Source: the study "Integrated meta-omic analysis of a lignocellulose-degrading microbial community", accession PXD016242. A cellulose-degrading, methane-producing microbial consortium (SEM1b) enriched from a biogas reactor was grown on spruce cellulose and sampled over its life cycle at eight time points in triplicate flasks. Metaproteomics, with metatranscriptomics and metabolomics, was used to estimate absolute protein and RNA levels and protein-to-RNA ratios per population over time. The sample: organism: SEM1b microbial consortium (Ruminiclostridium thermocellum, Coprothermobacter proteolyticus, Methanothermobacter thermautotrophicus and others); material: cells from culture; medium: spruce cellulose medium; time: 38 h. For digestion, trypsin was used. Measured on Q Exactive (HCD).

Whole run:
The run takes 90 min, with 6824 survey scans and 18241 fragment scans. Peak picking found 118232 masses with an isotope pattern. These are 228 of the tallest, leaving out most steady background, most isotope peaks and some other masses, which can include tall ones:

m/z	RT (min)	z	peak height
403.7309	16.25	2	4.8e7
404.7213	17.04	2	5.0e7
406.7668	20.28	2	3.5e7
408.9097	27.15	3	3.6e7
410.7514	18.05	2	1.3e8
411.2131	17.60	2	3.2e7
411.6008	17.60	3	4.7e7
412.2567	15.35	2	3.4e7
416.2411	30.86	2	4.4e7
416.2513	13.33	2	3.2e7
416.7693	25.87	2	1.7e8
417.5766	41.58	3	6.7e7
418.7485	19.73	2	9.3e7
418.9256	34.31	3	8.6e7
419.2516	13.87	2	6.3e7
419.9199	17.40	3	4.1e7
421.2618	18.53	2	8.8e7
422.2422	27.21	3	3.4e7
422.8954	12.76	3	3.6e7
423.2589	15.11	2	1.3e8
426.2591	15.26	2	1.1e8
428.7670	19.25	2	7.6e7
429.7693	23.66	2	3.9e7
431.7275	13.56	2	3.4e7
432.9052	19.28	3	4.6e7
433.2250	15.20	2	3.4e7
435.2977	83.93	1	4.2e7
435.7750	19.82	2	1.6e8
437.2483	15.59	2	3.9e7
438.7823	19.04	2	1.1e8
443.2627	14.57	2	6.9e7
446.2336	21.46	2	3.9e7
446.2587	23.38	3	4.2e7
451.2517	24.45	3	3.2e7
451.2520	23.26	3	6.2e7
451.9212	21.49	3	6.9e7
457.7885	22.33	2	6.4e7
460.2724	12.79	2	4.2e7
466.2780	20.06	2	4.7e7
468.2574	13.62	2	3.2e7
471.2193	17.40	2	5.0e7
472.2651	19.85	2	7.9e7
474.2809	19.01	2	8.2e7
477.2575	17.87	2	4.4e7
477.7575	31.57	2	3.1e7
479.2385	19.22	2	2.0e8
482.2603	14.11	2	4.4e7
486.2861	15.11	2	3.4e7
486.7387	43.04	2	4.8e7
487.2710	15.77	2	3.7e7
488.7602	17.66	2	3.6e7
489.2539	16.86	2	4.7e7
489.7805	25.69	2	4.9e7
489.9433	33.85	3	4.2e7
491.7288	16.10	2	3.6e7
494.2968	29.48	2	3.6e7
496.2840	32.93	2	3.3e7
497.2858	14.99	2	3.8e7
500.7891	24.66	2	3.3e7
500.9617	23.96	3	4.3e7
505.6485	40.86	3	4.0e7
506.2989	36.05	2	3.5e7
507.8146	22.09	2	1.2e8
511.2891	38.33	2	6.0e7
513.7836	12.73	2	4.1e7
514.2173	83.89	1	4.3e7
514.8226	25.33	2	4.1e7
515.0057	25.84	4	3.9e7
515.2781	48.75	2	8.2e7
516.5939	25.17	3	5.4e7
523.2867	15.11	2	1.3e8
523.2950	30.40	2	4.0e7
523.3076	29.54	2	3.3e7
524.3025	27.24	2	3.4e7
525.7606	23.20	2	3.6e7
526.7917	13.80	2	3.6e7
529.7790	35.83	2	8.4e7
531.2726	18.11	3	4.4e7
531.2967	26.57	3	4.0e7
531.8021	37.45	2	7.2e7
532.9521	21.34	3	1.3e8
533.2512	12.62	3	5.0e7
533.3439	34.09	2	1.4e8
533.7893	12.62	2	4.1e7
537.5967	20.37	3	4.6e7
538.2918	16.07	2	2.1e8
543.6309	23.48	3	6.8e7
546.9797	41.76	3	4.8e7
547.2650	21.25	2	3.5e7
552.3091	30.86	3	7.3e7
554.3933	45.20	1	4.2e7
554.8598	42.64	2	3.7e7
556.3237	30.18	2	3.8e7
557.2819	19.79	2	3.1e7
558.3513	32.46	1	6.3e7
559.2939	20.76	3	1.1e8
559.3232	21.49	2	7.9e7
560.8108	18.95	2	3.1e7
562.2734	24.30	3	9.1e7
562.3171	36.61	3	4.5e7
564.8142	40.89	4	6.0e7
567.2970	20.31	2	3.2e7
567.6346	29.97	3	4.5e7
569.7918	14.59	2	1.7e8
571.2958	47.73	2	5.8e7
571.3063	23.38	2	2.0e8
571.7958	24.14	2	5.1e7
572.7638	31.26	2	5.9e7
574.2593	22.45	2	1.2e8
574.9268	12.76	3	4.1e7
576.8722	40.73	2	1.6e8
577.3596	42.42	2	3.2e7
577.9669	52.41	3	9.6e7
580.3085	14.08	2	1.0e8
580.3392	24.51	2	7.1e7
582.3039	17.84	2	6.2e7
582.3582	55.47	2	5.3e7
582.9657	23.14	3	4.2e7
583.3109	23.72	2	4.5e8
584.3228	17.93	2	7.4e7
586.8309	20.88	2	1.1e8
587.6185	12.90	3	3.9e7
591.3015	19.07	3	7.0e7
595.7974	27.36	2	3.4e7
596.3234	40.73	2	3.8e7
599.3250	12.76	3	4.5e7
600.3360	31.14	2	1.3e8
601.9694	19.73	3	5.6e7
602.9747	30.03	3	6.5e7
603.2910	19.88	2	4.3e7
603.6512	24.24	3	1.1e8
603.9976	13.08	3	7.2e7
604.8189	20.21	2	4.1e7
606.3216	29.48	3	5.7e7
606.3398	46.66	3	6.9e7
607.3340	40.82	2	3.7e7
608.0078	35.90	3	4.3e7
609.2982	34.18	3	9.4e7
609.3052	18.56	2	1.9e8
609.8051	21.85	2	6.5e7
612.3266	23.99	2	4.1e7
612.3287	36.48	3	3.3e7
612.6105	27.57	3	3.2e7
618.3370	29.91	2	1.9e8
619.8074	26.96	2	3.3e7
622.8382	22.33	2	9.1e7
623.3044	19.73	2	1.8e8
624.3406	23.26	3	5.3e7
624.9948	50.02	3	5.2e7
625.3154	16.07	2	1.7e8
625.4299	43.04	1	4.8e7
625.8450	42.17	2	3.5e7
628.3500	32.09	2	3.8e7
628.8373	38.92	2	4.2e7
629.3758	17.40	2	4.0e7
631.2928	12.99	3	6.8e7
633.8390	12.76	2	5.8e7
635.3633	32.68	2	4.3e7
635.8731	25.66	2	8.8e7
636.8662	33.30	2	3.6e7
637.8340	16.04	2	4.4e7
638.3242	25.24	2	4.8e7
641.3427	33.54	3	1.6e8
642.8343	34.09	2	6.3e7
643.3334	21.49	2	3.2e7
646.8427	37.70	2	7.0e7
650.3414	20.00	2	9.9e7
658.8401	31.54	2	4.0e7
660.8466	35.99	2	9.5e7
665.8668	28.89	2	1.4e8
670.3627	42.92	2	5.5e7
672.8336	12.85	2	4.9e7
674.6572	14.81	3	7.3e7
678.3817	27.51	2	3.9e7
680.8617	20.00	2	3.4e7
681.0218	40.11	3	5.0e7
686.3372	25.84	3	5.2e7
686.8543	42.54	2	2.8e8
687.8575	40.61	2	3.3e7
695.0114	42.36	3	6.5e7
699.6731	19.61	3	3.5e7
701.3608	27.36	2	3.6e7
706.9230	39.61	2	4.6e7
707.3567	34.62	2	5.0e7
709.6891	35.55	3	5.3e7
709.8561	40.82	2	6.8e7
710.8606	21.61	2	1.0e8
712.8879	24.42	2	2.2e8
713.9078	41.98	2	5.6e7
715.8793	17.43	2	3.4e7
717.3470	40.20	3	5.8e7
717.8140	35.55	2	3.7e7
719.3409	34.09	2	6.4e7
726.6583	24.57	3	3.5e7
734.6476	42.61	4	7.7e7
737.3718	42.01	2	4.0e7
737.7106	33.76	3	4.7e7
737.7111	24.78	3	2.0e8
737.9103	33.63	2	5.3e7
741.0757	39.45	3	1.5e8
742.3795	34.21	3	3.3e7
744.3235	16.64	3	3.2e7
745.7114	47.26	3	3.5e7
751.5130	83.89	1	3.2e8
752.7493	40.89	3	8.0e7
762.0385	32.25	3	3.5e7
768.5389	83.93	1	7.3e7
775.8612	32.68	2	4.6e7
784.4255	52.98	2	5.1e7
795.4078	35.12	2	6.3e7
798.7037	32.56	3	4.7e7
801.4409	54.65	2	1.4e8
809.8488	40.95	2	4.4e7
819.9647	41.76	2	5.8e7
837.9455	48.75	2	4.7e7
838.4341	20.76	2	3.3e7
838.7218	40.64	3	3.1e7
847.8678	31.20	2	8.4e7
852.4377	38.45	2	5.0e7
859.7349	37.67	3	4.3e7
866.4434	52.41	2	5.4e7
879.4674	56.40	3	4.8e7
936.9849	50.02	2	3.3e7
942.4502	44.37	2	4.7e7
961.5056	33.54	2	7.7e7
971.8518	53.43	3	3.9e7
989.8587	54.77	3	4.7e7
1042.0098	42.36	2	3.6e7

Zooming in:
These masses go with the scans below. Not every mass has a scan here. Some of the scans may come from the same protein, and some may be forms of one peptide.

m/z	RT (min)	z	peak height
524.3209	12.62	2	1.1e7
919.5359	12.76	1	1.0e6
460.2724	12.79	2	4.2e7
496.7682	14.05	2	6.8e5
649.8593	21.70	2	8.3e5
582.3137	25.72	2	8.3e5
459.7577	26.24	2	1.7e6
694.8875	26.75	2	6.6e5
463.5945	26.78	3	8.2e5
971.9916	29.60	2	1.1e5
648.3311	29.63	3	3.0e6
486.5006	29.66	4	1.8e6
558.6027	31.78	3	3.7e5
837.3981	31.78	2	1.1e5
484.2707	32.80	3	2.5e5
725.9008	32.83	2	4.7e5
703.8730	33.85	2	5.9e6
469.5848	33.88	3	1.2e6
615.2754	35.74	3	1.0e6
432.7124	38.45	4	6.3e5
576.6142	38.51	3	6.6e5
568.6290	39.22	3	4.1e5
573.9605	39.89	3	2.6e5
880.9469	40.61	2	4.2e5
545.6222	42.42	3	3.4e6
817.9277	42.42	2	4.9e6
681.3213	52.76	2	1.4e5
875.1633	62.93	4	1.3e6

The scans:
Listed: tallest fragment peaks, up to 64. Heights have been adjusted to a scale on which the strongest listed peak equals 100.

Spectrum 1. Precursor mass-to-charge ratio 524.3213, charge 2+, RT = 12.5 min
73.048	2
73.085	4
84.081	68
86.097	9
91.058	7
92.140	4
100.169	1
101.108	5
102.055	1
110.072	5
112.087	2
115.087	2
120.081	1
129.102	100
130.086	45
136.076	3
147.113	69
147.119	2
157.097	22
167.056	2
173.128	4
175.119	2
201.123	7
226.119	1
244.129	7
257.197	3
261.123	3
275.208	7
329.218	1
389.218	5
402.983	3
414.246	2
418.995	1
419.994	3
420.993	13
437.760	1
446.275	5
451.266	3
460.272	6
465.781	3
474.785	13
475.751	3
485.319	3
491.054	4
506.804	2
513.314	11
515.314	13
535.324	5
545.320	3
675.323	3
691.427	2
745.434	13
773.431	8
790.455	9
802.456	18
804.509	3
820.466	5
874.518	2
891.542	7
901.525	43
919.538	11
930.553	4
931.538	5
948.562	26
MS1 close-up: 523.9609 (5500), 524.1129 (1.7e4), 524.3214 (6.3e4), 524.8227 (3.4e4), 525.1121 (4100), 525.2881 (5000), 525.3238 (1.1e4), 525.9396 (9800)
Putative peptide: VGSIRPYKK
Match confidence: very high
Other candidates: none found
Explained peaks:
a2	129.102
y1	147.113
imm K-NH3	84.081
y1-NH3	130.086
b8	901.525
y8	948.562
b2	157.097
y8++	474.785
precursor-H2O++	515.314
a7	745.434
b5	513.314
imm L/I	86.097
b7	773.431
y7	891.542
b3	244.129
internal SI	201.123
y2	275.208
internal PYK	389.218
y7++	446.275
imm K	101.108
y4	535.324
y8-NH3	931.538
y8-H2O	930.553
internal SI-CO	173.128
y6	804.509
y2-H2O	257.197
y8-H2O++	465.781
b8++	451.266
internal PY	261.123
imm Y	136.076
a5	485.319
internal RPYK	545.320
imm R-NH3	112.087
internal GSIR	414.246
y5	691.427
y7-NH3	874.518
b3-H2O	226.119
y7-NH3++	437.760

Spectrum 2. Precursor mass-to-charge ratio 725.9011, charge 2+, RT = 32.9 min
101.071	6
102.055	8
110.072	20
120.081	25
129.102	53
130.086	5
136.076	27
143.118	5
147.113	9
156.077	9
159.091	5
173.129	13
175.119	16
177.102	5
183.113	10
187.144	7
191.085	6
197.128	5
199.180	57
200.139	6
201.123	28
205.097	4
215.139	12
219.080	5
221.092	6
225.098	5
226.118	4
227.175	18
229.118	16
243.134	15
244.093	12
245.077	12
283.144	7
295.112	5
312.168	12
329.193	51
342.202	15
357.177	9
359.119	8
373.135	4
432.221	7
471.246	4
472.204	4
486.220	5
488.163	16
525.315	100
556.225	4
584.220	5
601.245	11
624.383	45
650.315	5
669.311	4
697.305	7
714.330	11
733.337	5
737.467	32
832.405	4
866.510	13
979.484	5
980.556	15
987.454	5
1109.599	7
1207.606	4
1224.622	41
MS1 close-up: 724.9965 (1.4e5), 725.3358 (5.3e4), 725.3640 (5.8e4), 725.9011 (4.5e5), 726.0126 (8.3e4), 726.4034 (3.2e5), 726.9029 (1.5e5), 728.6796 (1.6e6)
Putative peptide: IIDENEIVPVPGR
Match confidence: very high
Other candidates: none found
Explained peaks:
y5	525.315
a2	199.180
y3	329.193
y6	624.383
y11	1224.622
y7	737.467
internal ID-CO	201.123
b2	227.175
y1	175.119
internal DENE	488.163
internal ID	229.118
y9	980.556
internal EI	243.134
b3	342.202
y8	866.510
internal EN	244.093
internal DE	245.077
internal EI-CO	215.139
y3-NH3	312.168
b6	714.330
internal NEI	357.177
internal DEN	359.119
imm E	102.055
y10	1109.599
b6-NH3	697.305
internal VP	197.128
internal ENEI	486.220
b4	471.246
internal ENE	373.135
internal IDEN	472.204
y11-NH3	1207.606

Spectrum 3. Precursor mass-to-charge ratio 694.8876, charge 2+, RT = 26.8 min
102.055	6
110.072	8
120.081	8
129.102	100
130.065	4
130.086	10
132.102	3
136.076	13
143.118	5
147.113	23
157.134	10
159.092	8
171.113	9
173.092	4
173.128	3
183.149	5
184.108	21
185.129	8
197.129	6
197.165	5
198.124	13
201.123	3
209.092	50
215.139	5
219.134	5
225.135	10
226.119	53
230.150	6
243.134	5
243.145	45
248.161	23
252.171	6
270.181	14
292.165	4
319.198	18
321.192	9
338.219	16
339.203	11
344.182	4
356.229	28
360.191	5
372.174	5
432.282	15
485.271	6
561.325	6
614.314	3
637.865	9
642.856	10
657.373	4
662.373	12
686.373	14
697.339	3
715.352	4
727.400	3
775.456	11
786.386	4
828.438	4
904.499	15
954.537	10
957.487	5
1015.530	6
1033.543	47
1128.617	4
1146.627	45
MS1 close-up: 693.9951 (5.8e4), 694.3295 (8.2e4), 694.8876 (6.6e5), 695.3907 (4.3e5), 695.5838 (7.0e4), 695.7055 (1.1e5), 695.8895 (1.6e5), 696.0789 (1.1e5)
Putative peptide: NKLEELTELATK
Match confidence: very high
Other candidates: none found
Explained peaks:
y1-H2O	129.102
b2-NH3	226.119
y9	1033.543
b2	243.145
y10	1146.627
b3	356.229
y1	147.113
y2	248.161
y3	319.198
b3-H2O	338.219
y8	904.499
y4	432.282
precursor-NH3++	686.373
y6	662.373
y7	775.456
b3-NH3	339.203
y1-NH3	130.086
internal LA-CO	157.134
b2-H2O	225.135
y11++	637.865
internal LA	185.129
imm E	102.055
internal LT-H2O	197.129
y9-H2O	1015.530
b4	485.271
y5	561.325
y2-H2O	230.150
b8	957.487
internal LE	243.134
internal LT	215.139
internal LEE	372.174
internal AT	173.092
y10-H2O	1128.617
internal ELT	344.182
b5	614.314
b6	727.400

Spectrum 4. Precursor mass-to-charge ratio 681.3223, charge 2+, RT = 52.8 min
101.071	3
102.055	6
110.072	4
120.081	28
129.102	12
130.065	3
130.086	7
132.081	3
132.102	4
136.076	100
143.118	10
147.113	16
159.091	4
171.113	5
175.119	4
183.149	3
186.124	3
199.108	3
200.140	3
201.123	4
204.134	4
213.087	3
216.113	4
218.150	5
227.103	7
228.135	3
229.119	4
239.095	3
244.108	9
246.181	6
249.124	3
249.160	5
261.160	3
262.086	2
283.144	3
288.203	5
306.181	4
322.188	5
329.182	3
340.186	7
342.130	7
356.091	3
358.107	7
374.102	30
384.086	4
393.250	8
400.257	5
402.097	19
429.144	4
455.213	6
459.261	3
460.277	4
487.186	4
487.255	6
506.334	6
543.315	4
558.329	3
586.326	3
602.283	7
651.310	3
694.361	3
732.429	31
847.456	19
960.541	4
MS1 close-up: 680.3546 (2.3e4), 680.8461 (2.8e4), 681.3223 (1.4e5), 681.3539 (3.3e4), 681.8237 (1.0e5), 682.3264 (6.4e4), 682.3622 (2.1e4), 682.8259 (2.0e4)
Putative peptide: C[+47.9847]SYIDPELFVK
Match confidence: high
Other candidates: none found
Explained peaks:
imm Y	136.076
y6	732.429
a3	374.102
imm F	120.081
b3	402.097
y7	847.456
y1	147.113
y1-H2O	129.102
y3	393.250
internal DPE	342.130
internal PE	227.103
internal PEL	340.186
y1-NH3	130.086
y4	506.334
y2	246.181
internal IDPE	455.213
imm E	102.055
internal PELF	487.255
internal ID-CO	201.123
y8	960.541
b3-H2O	384.086
internal ID	229.119
internal PE-CO	199.108
internal DP	213.087
internal PELFV	586.326
internal LF	261.160

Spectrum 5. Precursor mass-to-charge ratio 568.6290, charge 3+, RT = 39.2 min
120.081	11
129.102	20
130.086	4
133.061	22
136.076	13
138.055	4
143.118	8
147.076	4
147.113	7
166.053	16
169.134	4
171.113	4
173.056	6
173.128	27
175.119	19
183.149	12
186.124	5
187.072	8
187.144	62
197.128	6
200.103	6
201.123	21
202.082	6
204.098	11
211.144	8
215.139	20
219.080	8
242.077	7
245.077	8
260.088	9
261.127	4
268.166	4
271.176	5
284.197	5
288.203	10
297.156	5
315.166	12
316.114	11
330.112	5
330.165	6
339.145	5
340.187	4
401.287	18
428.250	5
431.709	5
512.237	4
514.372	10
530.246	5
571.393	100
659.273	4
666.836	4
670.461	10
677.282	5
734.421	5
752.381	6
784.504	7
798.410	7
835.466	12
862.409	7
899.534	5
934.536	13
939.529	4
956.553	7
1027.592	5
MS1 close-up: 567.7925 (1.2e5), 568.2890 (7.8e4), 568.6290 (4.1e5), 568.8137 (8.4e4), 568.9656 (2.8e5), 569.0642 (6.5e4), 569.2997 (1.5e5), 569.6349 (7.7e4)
Putative peptide: TLDEAM[+15.9949]AGDNVGLLLR
Match confidence: very high
Other candidates: none found
Explained peaks:
y5	571.393
a2	187.144
b2	215.139
y1	175.119
y3	401.287
internal DEA	316.114
y4	514.372
y2	288.203
y6	670.461
internal GL-CO	143.118
internal DE	245.077
internal AM[+15.9949]	219.080
y9	956.553
y7	784.504
b2-H2O	197.128
internal GD	173.056
b3	330.165
y8	899.534
internal GLL	284.197
b6	677.282
y2-NH3	271.176
y10	1027.592
b5	530.246
b6-H2O	659.273
b5-H2O	512.237
y9-NH3	939.529
internal GL	171.113

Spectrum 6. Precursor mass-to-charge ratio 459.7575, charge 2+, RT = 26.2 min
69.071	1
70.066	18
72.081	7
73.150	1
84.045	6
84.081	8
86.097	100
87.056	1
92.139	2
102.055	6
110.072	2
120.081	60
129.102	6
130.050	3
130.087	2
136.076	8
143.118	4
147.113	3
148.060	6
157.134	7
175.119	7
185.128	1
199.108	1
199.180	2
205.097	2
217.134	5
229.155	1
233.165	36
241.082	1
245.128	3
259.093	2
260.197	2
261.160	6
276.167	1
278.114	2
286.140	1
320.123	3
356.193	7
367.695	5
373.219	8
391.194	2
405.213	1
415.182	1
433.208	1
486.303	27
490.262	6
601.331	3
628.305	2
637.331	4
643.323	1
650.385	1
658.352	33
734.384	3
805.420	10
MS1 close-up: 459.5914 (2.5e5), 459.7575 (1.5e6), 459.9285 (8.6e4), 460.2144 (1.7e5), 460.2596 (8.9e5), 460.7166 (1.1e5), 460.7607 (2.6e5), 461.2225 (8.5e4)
Putative peptide: LFGDLPTR
Match confidence: very high
Other candidates: none found
Explained peaks:
imm L/I	86.097
imm F	120.081
a2	233.165
y6	658.352
y4	486.303
imm P	70.066
y7	805.420
y3	373.219
y1	175.119
y3-NH3	356.193
b2	261.160
y5	601.331
internal FGD	320.123
internal FG	205.097
internal GDL	286.140
internal PT	199.108
y2	276.167
a4	405.213
b4	433.208

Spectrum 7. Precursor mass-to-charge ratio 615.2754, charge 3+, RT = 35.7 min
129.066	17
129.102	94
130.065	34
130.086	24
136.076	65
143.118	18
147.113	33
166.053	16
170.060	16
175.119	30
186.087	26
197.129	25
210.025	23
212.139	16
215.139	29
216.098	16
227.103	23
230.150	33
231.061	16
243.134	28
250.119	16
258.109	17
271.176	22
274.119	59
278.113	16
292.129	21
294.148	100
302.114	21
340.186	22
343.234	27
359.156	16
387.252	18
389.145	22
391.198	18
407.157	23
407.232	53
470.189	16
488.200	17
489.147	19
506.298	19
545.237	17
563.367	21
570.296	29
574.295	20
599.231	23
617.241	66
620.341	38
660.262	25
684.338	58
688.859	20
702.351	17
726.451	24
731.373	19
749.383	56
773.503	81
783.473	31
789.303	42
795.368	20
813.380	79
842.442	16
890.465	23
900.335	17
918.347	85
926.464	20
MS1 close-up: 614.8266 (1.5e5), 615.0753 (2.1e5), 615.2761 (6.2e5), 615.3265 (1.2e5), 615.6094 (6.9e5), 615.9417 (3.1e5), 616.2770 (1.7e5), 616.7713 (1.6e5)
Putative peptide: DWKDDEEIENYLM[+15.9949]K
Match confidence: very high
Other candidates: none found
Explained peaks:
y2	294.148
y1-H2O	129.102
b7	918.347
y6	813.380
imm Y	136.076
a2	274.119
y5	684.338
y6-CH4SO	749.383
y3	407.232
b6	789.303
y5-CH4SO	620.341
y1	147.113
y2-CH4SO	230.150
y4	570.296
y3-CH4SO	343.234
b5	660.262
y1-NH3	130.086
internal ENY	407.157
internal ENY-H2O	389.145
b2	302.114
y6-H2O	795.368
y7	926.464
internal DDEE	489.147
y4-CH4SO	506.298
internal NYL	391.198
internal KDDE	488.200
b7-H2O	900.335
b4	545.237
internal KDD	359.156

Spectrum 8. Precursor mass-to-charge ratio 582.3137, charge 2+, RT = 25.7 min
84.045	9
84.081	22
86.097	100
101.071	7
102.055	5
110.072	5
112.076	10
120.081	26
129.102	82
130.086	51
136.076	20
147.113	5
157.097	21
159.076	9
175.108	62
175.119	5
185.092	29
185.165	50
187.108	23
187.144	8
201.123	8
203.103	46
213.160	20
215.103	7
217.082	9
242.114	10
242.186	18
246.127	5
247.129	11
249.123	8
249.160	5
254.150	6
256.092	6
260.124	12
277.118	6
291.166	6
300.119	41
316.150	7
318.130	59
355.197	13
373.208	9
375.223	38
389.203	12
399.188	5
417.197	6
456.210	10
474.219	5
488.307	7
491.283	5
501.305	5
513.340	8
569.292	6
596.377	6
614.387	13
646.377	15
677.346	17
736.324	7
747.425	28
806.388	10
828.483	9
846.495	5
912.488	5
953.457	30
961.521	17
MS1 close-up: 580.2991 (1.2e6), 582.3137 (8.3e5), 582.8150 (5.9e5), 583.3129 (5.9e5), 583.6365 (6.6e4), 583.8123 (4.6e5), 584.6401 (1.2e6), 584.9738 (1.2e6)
Putative peptide: TTDVTGTIKLD
Match confidence: very high
Other candidates: none found
Explained peaks:
imm L/I	86.097
a2	175.108
b3	318.130
b2	203.103
b3-H2O	300.119
y3	375.223
b2-H2O	185.092
y7	747.425
internal DV-CO	187.108
imm K-NH3	84.081
internal IK	242.186
y9	961.521
y6	646.377
a4	389.203
internal TGT	260.124
y2	247.129
internal TGT-H2O	242.114
internal TGTI	373.208
y8-H2O	828.483
internal TD	217.082
internal TG	159.076
internal VT	201.123
internal TDV	316.150
internal DV	215.103
y4	488.307
b4	417.197
b4-H2O	399.188
y8	846.495

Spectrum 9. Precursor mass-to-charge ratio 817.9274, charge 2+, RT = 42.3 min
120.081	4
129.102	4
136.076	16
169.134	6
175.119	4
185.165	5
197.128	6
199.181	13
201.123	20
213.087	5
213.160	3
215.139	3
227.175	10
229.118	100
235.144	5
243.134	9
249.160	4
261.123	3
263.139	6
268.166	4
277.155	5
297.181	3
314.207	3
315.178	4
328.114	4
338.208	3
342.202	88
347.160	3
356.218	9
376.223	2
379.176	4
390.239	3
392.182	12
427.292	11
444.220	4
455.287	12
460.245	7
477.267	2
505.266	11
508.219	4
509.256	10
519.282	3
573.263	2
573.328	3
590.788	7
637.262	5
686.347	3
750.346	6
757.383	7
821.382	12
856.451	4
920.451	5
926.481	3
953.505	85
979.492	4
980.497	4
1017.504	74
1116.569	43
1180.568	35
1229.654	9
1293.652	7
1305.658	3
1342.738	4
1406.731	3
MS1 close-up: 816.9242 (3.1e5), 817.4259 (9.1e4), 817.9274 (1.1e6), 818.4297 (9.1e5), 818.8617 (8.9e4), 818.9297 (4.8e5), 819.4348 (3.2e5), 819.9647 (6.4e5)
Putative peptide: VELIYPVALEEGM[+15.9949]R
Match confidence: very high
Other candidates: none found
Explained peaks:
b2	229.118
b3	342.202
y9-CH4SO	953.505
y9	1017.504
y10-CH4SO	1116.569
y10	1180.568
a2	201.123
imm Y	136.076
internal LI-CO	199.181
y7	821.382
b4	455.287
a4	427.292
y9++	509.256
internal LI	227.175
internal ELI	356.218
internal EL	243.134
y11-CH4SO	1229.654
y7-CH4SO	757.383
y11	1293.652
y10++	590.788
y6	750.346
internal PV	197.128
internal PV-CO	169.134
internal IY	277.155
y5	637.262
y8	920.451
y3	379.176
internal PVA	268.166
y3-CH4SO	315.178
y8-CH4SO	856.451
y12-CH4SO	1342.738
internal IY-CO	249.160
y4-CH4SO	444.220
y1	175.119
y4	508.219
internal ELIY	519.282
y6-CH4SO	686.347
internal YP	261.123
internal EL-CO	215.139
internal LIY	390.239
internal ELI-H2O	338.208
y12	1406.731
a3	314.207
y5-CH4SO	573.263

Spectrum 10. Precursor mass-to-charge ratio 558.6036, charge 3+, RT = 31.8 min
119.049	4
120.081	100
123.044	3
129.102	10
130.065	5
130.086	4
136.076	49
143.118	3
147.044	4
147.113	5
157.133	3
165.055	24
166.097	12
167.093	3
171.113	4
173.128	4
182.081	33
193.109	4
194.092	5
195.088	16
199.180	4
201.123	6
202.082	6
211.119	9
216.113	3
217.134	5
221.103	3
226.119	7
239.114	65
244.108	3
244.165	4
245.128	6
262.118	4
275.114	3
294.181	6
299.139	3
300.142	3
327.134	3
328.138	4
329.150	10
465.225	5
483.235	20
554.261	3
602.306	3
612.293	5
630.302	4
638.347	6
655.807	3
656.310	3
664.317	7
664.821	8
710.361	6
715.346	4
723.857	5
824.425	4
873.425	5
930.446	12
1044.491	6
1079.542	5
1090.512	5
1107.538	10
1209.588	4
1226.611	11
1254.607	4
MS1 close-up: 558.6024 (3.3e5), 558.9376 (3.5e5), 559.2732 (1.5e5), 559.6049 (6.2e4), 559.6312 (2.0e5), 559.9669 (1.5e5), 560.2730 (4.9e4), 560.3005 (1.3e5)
Putative peptide: HTPFFNGYRPQFY
Match confidence: very high
Other candidates: none found
Explained peaks:
imm F	120.081
b2	239.114
imm Y	136.076
y1	182.081
b4	483.235
y7	930.446
y2	329.150
a2	211.119
b11-H2O++ iso1	664.821
internal PQ	226.119
b11-H2O++	664.317
y8	1044.491
internal PF	245.128
y5	710.361
b4-H2O	465.225
b5-H2O	612.293
internal PF-CO	217.134
y6	873.425
internal FN	262.118
b5	630.302
a5	602.306
y4	554.261
b2-H2O	221.103

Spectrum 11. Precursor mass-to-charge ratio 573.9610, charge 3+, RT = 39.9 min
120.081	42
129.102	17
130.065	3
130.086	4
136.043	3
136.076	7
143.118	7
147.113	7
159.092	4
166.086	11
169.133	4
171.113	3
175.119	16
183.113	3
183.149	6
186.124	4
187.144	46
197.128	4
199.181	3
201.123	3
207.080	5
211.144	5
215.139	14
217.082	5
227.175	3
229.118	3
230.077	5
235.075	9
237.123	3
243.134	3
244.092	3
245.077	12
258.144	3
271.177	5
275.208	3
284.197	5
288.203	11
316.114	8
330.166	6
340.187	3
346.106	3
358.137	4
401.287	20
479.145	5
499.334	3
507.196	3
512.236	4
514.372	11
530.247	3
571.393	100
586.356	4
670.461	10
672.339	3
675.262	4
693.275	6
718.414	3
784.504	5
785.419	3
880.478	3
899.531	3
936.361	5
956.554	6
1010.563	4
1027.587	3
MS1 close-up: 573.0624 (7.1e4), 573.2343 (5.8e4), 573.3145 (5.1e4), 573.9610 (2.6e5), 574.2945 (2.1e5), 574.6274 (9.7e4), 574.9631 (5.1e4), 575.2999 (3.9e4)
Relative to scan 5, this peptide measures about 16.00 Da heavier. Recurring here: that scan's y3, y4, y5, y6, y7, y8, y9 and y10. Moved by the same mass: scan 5's b6 to 693.275.
Putative peptide: TLDEAM[+31.9898]AGDNVGLLLR
Match confidence: high
Other candidates: none found
Explained peaks:
y5	571.393
a2	187.144
y3	401.287
y1	175.119
b2	215.139
internal DE	245.077
y4	514.372
y2	288.203
y6	670.461
internal AM[+31.9898]	235.075
internal DEA	316.114
internal GL-CO	143.118
b6	693.275
y9	956.554
b3	330.166
internal DN	230.077
internal GLL	284.197
b9	936.361
y2-NH3	271.177
internal DE-CO	217.082
y7	784.504
internal DEAM[+31.9898]	479.145
internal AM[+31.9898]-CO	207.080
b2-H2O	197.128
b5-H2O	512.236
b6-H2O	675.262
internal AGDN	358.137
y10-NH3	1010.563
internal GL	171.113
internal LD	229.118
internal LL-CO	199.181
internal LD-CO	201.123
internal LL	227.175
internal AGD	244.092
y10	1027.587
y8	899.531
b5	530.247

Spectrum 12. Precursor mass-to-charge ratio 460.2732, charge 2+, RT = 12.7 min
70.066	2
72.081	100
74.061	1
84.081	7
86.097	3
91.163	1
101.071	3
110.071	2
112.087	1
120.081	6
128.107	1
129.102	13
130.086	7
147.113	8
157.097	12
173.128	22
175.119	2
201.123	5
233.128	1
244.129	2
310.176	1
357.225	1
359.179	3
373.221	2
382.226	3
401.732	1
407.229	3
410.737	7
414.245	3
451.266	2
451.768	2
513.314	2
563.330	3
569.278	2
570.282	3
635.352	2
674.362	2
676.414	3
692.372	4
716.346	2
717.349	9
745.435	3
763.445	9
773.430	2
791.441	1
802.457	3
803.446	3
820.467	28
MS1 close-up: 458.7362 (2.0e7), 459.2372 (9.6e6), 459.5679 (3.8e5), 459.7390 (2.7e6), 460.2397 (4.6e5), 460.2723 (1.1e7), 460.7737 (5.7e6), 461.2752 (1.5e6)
Against scan 1, this peptide measures about 128.10 Da lighter. Shared peaks include that scan's b2, b3, b5, b7 and y1. Shifted by that mass, divided by the ion's charge: scan 1's y4 to 407.229 (y3 here), y5 to 563.330 (y4 here), y6 to 676.414 (y5 here), y7 to 763.445 (y6 here), y7++ to 382.226 (y6++ here).
Putative peptide: VGSIRPYK
Match confidence: very high
Other candidates: none found
Explained peaks:
imm V	72.081
y7	820.467
internal SI-CO	173.128
a2	129.102
b2	157.097
y6	763.445
y1	147.113
imm K-NH3	84.081
y1-NH3	130.086
y7++	410.737
internal SI	201.123
imm L/I	86.097
y6-H2O	745.435
y5	676.414
y4	563.330
y6++	382.226
y3	407.229
y7-H2O	802.457
internal GSIR	414.245
y7-NH3	803.446
imm P	70.066
b5	513.314
b7	773.430
y6-H2O++	373.221
b3	244.129
precursor-H2O++	451.266
imm R-NH3	112.087
internal SIR	357.225
y7-H2O++	401.732
y2	310.176

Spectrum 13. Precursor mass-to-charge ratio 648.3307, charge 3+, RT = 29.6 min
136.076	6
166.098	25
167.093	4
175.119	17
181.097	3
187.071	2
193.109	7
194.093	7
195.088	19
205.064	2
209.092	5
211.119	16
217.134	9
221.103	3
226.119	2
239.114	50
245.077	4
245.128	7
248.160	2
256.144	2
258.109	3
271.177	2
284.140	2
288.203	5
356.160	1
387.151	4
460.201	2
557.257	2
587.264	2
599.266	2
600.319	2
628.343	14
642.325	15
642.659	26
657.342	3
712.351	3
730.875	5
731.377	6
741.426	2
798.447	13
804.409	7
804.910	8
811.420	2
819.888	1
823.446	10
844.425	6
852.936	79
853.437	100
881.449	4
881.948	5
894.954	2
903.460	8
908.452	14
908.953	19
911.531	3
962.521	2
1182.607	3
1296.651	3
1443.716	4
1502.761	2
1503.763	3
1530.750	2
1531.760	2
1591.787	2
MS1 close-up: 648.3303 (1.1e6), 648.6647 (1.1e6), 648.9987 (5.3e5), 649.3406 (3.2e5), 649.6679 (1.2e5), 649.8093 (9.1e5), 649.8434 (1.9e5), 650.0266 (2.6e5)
Putative peptide: HTPFFNGYRPQFYIR
Match confidence: very high
Other candidates: none found
Explained peaks:
y13++ iso1	853.437
y13++	852.936
b2	239.114
precursor-NH3+++	642.659
y1	175.119
a2	211.119
precursor-H2O+++	642.325
y6	823.446
internal PF-CO	217.134
y14++	903.460
y12++ iso1	804.910
y12++	804.409
internal PF	245.128
y13-NH3++	844.425
y11++ iso1	731.377
imm Y	136.076
y11++	730.875
y2	288.203
y11-NH3	1443.716
b2-H2O	221.103
y10-NH3	1296.651
y10++	657.342
y9-NH3	1182.607
y9++	600.319
y2-NH3	271.177
y7-NH3	962.521
y14-NH3++	894.954
internal PQ	226.119

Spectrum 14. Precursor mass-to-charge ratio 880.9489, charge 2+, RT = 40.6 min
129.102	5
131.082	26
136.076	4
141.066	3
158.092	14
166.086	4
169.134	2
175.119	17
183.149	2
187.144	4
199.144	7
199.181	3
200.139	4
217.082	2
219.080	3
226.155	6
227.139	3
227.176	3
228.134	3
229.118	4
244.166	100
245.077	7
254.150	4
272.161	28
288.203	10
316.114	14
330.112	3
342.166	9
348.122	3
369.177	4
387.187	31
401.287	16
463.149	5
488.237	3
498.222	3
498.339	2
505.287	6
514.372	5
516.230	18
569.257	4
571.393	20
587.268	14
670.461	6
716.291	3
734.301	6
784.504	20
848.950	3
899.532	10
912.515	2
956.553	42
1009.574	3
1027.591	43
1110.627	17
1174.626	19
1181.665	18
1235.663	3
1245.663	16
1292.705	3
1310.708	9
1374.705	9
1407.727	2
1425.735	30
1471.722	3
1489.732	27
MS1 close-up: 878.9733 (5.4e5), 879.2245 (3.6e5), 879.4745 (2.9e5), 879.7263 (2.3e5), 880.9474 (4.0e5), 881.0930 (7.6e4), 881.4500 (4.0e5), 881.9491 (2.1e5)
Putative peptide: [+57.0215]-TLDEAM[+15.9949]AGDNVGLLLR
Match confidence: low
Other candidates: none found
Explained peaks:
a2	244.166
y10	1027.591
y9	956.553
b3	387.187
y14-CH4SO	1425.735
b2	272.161
y14	1489.732
a1	131.082
y7	784.504
y5	571.393
y11	1174.626
b4	516.230
y12-CH4SO	1181.665
y1	175.119
y11-CH4SO	1110.627
y3	401.287
y12	1245.663
y1-NH3	158.092
internal DEA	316.114
b5	587.268
y8	899.532
y2	288.203
y13-CH4SO	1310.708
y13	1374.705
internal DE	245.077
y6	670.461
b6	734.301
internal DEAM[+15.9949]	463.149
y4	514.372
b5-H2O	569.257
internal LD	229.118
b2-H2O	254.150
b3-H2O	369.177
internal LL	227.176
b4-H2O	498.222
b6-H2O	716.291
internal EAM[+15.9949]-H2O	330.112
internal AM[+15.9949]	219.080
precursor-CH4SO++	848.950
a4	488.237
internal EAM[+15.9949]	348.122
y10-H2O	1009.574
y14-H2O	1471.722
internal LL-CO	199.181
internal DE-CO	217.082

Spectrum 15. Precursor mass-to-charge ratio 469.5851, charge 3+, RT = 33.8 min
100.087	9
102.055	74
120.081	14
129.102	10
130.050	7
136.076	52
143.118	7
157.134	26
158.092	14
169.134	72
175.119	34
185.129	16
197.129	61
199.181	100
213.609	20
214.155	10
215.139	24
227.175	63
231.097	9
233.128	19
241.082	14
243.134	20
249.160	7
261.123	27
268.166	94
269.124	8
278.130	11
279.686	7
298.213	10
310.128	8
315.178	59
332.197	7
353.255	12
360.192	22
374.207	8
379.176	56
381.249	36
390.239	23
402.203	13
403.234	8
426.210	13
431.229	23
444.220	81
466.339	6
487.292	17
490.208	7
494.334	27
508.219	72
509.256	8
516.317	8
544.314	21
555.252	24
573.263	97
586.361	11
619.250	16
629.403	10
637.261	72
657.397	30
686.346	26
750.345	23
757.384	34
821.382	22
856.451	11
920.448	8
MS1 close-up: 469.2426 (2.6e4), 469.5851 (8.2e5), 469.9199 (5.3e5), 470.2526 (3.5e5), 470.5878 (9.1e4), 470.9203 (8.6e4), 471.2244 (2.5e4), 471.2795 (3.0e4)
Relative to scan 9, the neutral mass is about 228.11 Da lighter. The peaks in common include scan 9's y1, y3, y4, y5, y6, y7, y8 and y9++. Moved by the same mass: scan 9's b4 to 227.175 (b2 here).
Putative peptide: LIYPVALEEGM[+15.9949]R
Match confidence: very high
Other candidates: none found
Explained peaks:
a2	199.181
y5-CH4SO	573.263
internal PVA	268.166
y4-CH4SO	444.220
imm E	102.055
y4	508.219
y5	637.261
b2	227.175
y3-CH4SO	315.178
y3	379.176
imm Y	136.076
internal PVAL	381.249
y7-CH4SO	757.384
y1	175.119
b6	657.397
y6-CH4SO	686.346
y6	750.345
internal YPVA	431.229
b3	390.239
y7	821.382
internal YPV	360.192
b4	487.292
y5-H2O	619.250
y1-NH3	158.092
b5	586.361
y8-CH4SO	856.451
a6	629.403
internal IYP	374.207
y5-H2O++	310.128
y8	920.448
y9++	509.256
y4-H2O	490.208

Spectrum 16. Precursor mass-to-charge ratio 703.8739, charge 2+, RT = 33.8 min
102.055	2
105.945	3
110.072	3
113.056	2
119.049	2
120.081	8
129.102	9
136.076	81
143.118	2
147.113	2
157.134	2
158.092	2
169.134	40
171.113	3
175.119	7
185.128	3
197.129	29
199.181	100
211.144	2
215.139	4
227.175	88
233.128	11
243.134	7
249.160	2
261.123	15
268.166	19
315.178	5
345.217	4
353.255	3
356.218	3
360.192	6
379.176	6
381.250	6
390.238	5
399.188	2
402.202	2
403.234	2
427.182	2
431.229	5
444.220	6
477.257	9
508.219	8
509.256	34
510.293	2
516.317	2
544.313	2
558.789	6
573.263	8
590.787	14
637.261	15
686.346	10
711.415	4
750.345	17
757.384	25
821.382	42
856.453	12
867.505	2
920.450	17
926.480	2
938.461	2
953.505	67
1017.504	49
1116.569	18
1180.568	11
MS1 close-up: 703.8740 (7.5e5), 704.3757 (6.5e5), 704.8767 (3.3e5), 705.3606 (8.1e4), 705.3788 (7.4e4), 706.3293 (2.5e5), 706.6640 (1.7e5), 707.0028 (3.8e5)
The same neutral mass as scan 15, in a different charge state and at about the same time. Recurring here: that scan's y1, y3, y4, y5, y6, y7, y8 and y9++.
Putative peptide: LIYPVALEEGM[+15.9949]R
Match confidence: very high
Other candidates: none found
Explained peaks:
a2	199.181
b2	227.175
imm Y	136.076
y9-CH4SO	953.505
y9	1017.504
y7	821.382
internal PV-CO	169.134
y9++	509.256
internal PV	197.129
y7-CH4SO	757.384
internal PVA	268.166
y10-CH4SO	1116.569
y6	750.345
y8	920.450
y5	637.261
internal YP	261.123
y10++	590.787
y8-CH4SO	856.453
internal YP-CO	233.128
y10	1180.568
y6-CH4SO	686.346
y9-CH4SO++	477.257
y4	508.219
y5-CH4SO	573.263
y1	175.119
internal LE	243.134
internal PVAL	381.250
internal YPV	360.192
y3	379.176
y10-CH4SO++	558.789
y4-CH4SO	444.220
b3	390.238
y3-CH4SO	315.178
internal YPVA	431.229
internal LE-CO	215.139
internal VA	171.113
internal AL	185.128
internal PVALE	510.293
internal VA-CO	143.118
internal AL-CO	157.134
y1-NH3	158.092
imm E	102.055

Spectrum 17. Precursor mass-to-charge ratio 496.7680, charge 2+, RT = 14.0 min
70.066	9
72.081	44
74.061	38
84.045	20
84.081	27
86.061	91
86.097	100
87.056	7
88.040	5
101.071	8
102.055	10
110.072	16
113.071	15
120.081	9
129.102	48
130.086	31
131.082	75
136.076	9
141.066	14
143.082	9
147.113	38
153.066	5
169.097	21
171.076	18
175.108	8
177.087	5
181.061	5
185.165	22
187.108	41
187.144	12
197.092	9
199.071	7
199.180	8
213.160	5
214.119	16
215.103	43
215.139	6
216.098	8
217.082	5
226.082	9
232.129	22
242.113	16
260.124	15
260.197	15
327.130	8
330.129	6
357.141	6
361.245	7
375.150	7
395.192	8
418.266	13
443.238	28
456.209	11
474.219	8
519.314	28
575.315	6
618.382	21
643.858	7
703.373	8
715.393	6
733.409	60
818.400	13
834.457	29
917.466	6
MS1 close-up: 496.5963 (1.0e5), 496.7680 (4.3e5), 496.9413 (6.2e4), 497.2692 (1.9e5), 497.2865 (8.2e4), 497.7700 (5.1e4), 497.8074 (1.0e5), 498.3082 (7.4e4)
Putative peptide: [+57.0215]-TTDVTGTIK
Match confidence: moderate
Other candidates: none found
Explained peaks:
imm L/I	86.097
a1	131.082
y7	733.409
y1-H2O	129.102
imm V	72.081
internal DV	215.103
internal DV-CO	187.108
y1	147.113
imm T	74.061
y1-NH3	130.086
y8	834.457
y5	519.314
imm K-NH3	84.081
a2	232.129
y6	618.382
b2-H2O	242.113
b2	260.124
y2	260.197
y4	418.266
internal TI-CO	187.144
b4-H2O	456.209
b4	474.219
internal TD-H2O	199.071
y3	361.245
b3	375.150
y7-H2O	715.393
b3-H2O	357.141
internal TI	215.139
internal TD	217.082
imm D	88.040

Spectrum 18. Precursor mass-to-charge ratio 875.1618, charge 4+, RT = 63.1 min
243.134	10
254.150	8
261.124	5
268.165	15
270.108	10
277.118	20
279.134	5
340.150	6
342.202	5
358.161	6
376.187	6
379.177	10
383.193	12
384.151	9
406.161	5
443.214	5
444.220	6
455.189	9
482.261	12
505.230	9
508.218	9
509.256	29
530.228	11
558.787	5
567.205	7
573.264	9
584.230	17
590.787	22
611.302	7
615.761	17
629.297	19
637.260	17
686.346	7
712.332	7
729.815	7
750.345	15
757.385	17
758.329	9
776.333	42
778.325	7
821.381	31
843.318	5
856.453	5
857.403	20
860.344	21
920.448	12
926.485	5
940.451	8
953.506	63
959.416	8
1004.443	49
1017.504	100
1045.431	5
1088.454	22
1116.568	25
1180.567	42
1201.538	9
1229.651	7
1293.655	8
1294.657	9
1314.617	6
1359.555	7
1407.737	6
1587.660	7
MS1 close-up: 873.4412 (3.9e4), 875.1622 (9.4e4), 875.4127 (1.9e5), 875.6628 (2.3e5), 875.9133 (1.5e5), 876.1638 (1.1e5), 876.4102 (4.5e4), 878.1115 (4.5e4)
Putative peptide: LDPGVEMVM[+31.9898]PGDNAEFEVELIYPVALEEGM[+15.9949]R
Match confidence: very low
Other candidates: LDPGVEM[+31.9898]VMPGDNAEFEVELIYPVALEEGM[+15.9949]R - very low
Positional isomers that this scan does not fully resolve.
Explained peaks (first sequence):
y9	1017.504
y9-CH4SO	953.506
b9	1004.443
y10	1180.567
y7	821.381
y9++	509.256
y10-CH4SO	1116.568
y10++	590.787
internal EF	277.118
y7-CH4SO	757.385
y5	637.260
internal PGDNAE	584.230
y6	750.345
internal PVA	268.165
b4	383.193
b5	482.261
y8	920.448
y3	379.177
internal EL	243.134
internal DPG	270.108
y5-CH4SO	573.264
y4	508.218
internal PGDN	384.151
y11 iso1	1294.657
internal PGDNA	455.189
internal EFEV	505.230
y11	1293.655
internal PGV	254.150
b6	611.302
y6-CH4SO	686.346
b15	1587.660
y11-CH4SO	1229.651
y4-CH4SO	444.220
internal EVE	358.161
internal FEV	376.187
internal EVE-H2O	340.150
y8-CH4SO	856.453
internal VEL	342.202
y10-CH4SO++	558.787
internal ALEE	443.214
internal EFE	406.161
internal YP	261.124

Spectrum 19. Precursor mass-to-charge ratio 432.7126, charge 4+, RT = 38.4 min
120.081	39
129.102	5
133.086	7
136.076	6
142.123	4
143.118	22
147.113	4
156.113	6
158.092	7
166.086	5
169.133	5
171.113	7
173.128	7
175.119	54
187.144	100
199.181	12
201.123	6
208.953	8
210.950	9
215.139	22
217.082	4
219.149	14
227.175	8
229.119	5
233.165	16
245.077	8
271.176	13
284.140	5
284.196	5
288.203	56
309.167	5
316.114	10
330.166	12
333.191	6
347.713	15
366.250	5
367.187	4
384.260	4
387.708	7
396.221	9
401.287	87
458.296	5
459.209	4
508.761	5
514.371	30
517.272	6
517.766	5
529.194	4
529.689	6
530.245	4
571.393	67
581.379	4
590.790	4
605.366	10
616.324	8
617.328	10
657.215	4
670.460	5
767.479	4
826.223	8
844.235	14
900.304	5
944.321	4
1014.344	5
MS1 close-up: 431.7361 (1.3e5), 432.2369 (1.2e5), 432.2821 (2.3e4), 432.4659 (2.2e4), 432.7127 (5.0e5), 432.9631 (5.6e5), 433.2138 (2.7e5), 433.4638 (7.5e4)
Against scan 5, this peptide measures about 23.96 Da heavier. The peaks in common include that scan's b3, b5, y1, y2, y3, y4, y5 and y6.
Putative peptide: TLDEAM[+15.9949]AGDNVGLLLR and an aluminium ion in place of three protons (+23.958 Da), position not fixed by the fragments
Match confidence: high
Other candidates: none found
Explained peaks:
a2	187.144
y3	401.287
y5	571.393
y2	288.203
y1	175.119
y4	514.371
internal GL-CO	143.118
b2	215.139
y2-NH3	271.176
internal LL-CO	199.181
b3	330.166
internal DEA	316.114
internal DE	245.077
internal LL	227.175
internal GL	171.113
y1-NH3	158.092
internal LD-CO	201.123
y10-H2O++	517.272
y10-NH3++	517.766
internal GLL	284.196
y6	670.460
internal LD	229.119
internal DE-CO	217.082
b4	459.209
b5	530.245
y3-NH3	384.260
y7-NH3	767.479
b9	944.321
y11-H2O++	590.790

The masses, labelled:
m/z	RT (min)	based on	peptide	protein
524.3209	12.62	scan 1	VGSIRPYKK	tuf
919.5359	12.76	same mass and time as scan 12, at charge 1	VGSIRPYK	tuf
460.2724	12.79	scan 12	VGSIRPYK	tuf
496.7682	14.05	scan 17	[+57.0215]-TTDVTGTIK (uncertain)	tuf, if the peptide is right
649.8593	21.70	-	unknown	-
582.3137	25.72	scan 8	TTDVTGTIKLD	tuf
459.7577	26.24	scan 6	LFGDLPTR	Citrate synthase (A3DJU4)
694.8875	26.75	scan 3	NKLEELTELATK	Citrate synthase (A3DJU4)
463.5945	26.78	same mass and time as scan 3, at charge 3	NKLEELTELATK	Citrate synthase (A3DJU4)
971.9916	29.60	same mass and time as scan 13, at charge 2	HTPFFNGYRPQFYIR	tuf
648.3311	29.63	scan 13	HTPFFNGYRPQFYIR	tuf
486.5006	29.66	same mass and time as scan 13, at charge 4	HTPFFNGYRPQFYIR	tuf
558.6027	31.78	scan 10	HTPFFNGYRPQFY	tuf
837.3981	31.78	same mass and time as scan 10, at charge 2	HTPFFNGYRPQFY	tuf
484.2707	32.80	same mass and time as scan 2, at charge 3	IIDENEIVPVPGR	Citrate synthase (A3DJU4)
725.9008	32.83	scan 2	IIDENEIVPVPGR	Citrate synthase (A3DJU4)
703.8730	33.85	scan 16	LIYPVALEEGM[+15.9949]R	tuf
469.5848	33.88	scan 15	LIYPVALEEGM[+15.9949]R	tuf
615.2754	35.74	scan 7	DWKDDEEIENYLM[+15.9949]K	Citrate synthase (A3DJU4)
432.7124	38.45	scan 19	TLDEAM[+15.9949]AGDNVGLLLR and an aluminium ion in place of three protons (+23.958 Da), position not fixed by the fragments	tuf
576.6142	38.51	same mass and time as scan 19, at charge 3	TLDEAM[+15.9949]AGDNVGLLLR, carrying an aluminium ion in place of three protons (+23.958 Da) at an undetermined site	tuf
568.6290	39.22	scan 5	TLDEAM[+15.9949]AGDNVGLLLR	tuf
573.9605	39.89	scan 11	TLDEAM[+31.9898]AGDNVGLLLR	tuf
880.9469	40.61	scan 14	[+57.0215]-TLDEAM[+15.9949]AGDNVGLLLR (only a guess)	tuf, if the peptide is right
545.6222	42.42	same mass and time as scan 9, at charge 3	VELIYPVALEEGM[+15.9949]R	tuf
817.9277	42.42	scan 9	VELIYPVALEEGM[+15.9949]R	tuf
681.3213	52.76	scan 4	C[+47.9847]SYIDPELFVK	Citrate synthase (A3DJU4)
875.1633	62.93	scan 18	LDPGVEMVM[+31.9898]PGDNAEFEVELIYPVALEEGM[+15.9949]R (only a guess)	tuf, if the peptide is right

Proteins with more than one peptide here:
- Scans 1, 5, 8, 9, 10, 11, 12, 13, 15, 16 and 19: 8 peptides of Elongation factor Tu (tuf, B5Y989, Coprothermobacter proteolyticus). These scans cover residues 276-291, 307-315, 331-356 and 372-385 of its 405 residues. Scans 14, 17 and 18 may belong here too.
- Scans 2, 3, 4, 6 and 7: 5 peptides of Citrate synthase (Cthe_3027, A3DJU4, Acetivibrio thermocellus). These scans cover residues 12-34, 63-75, 106-113 and 302-315 of its 456 residues.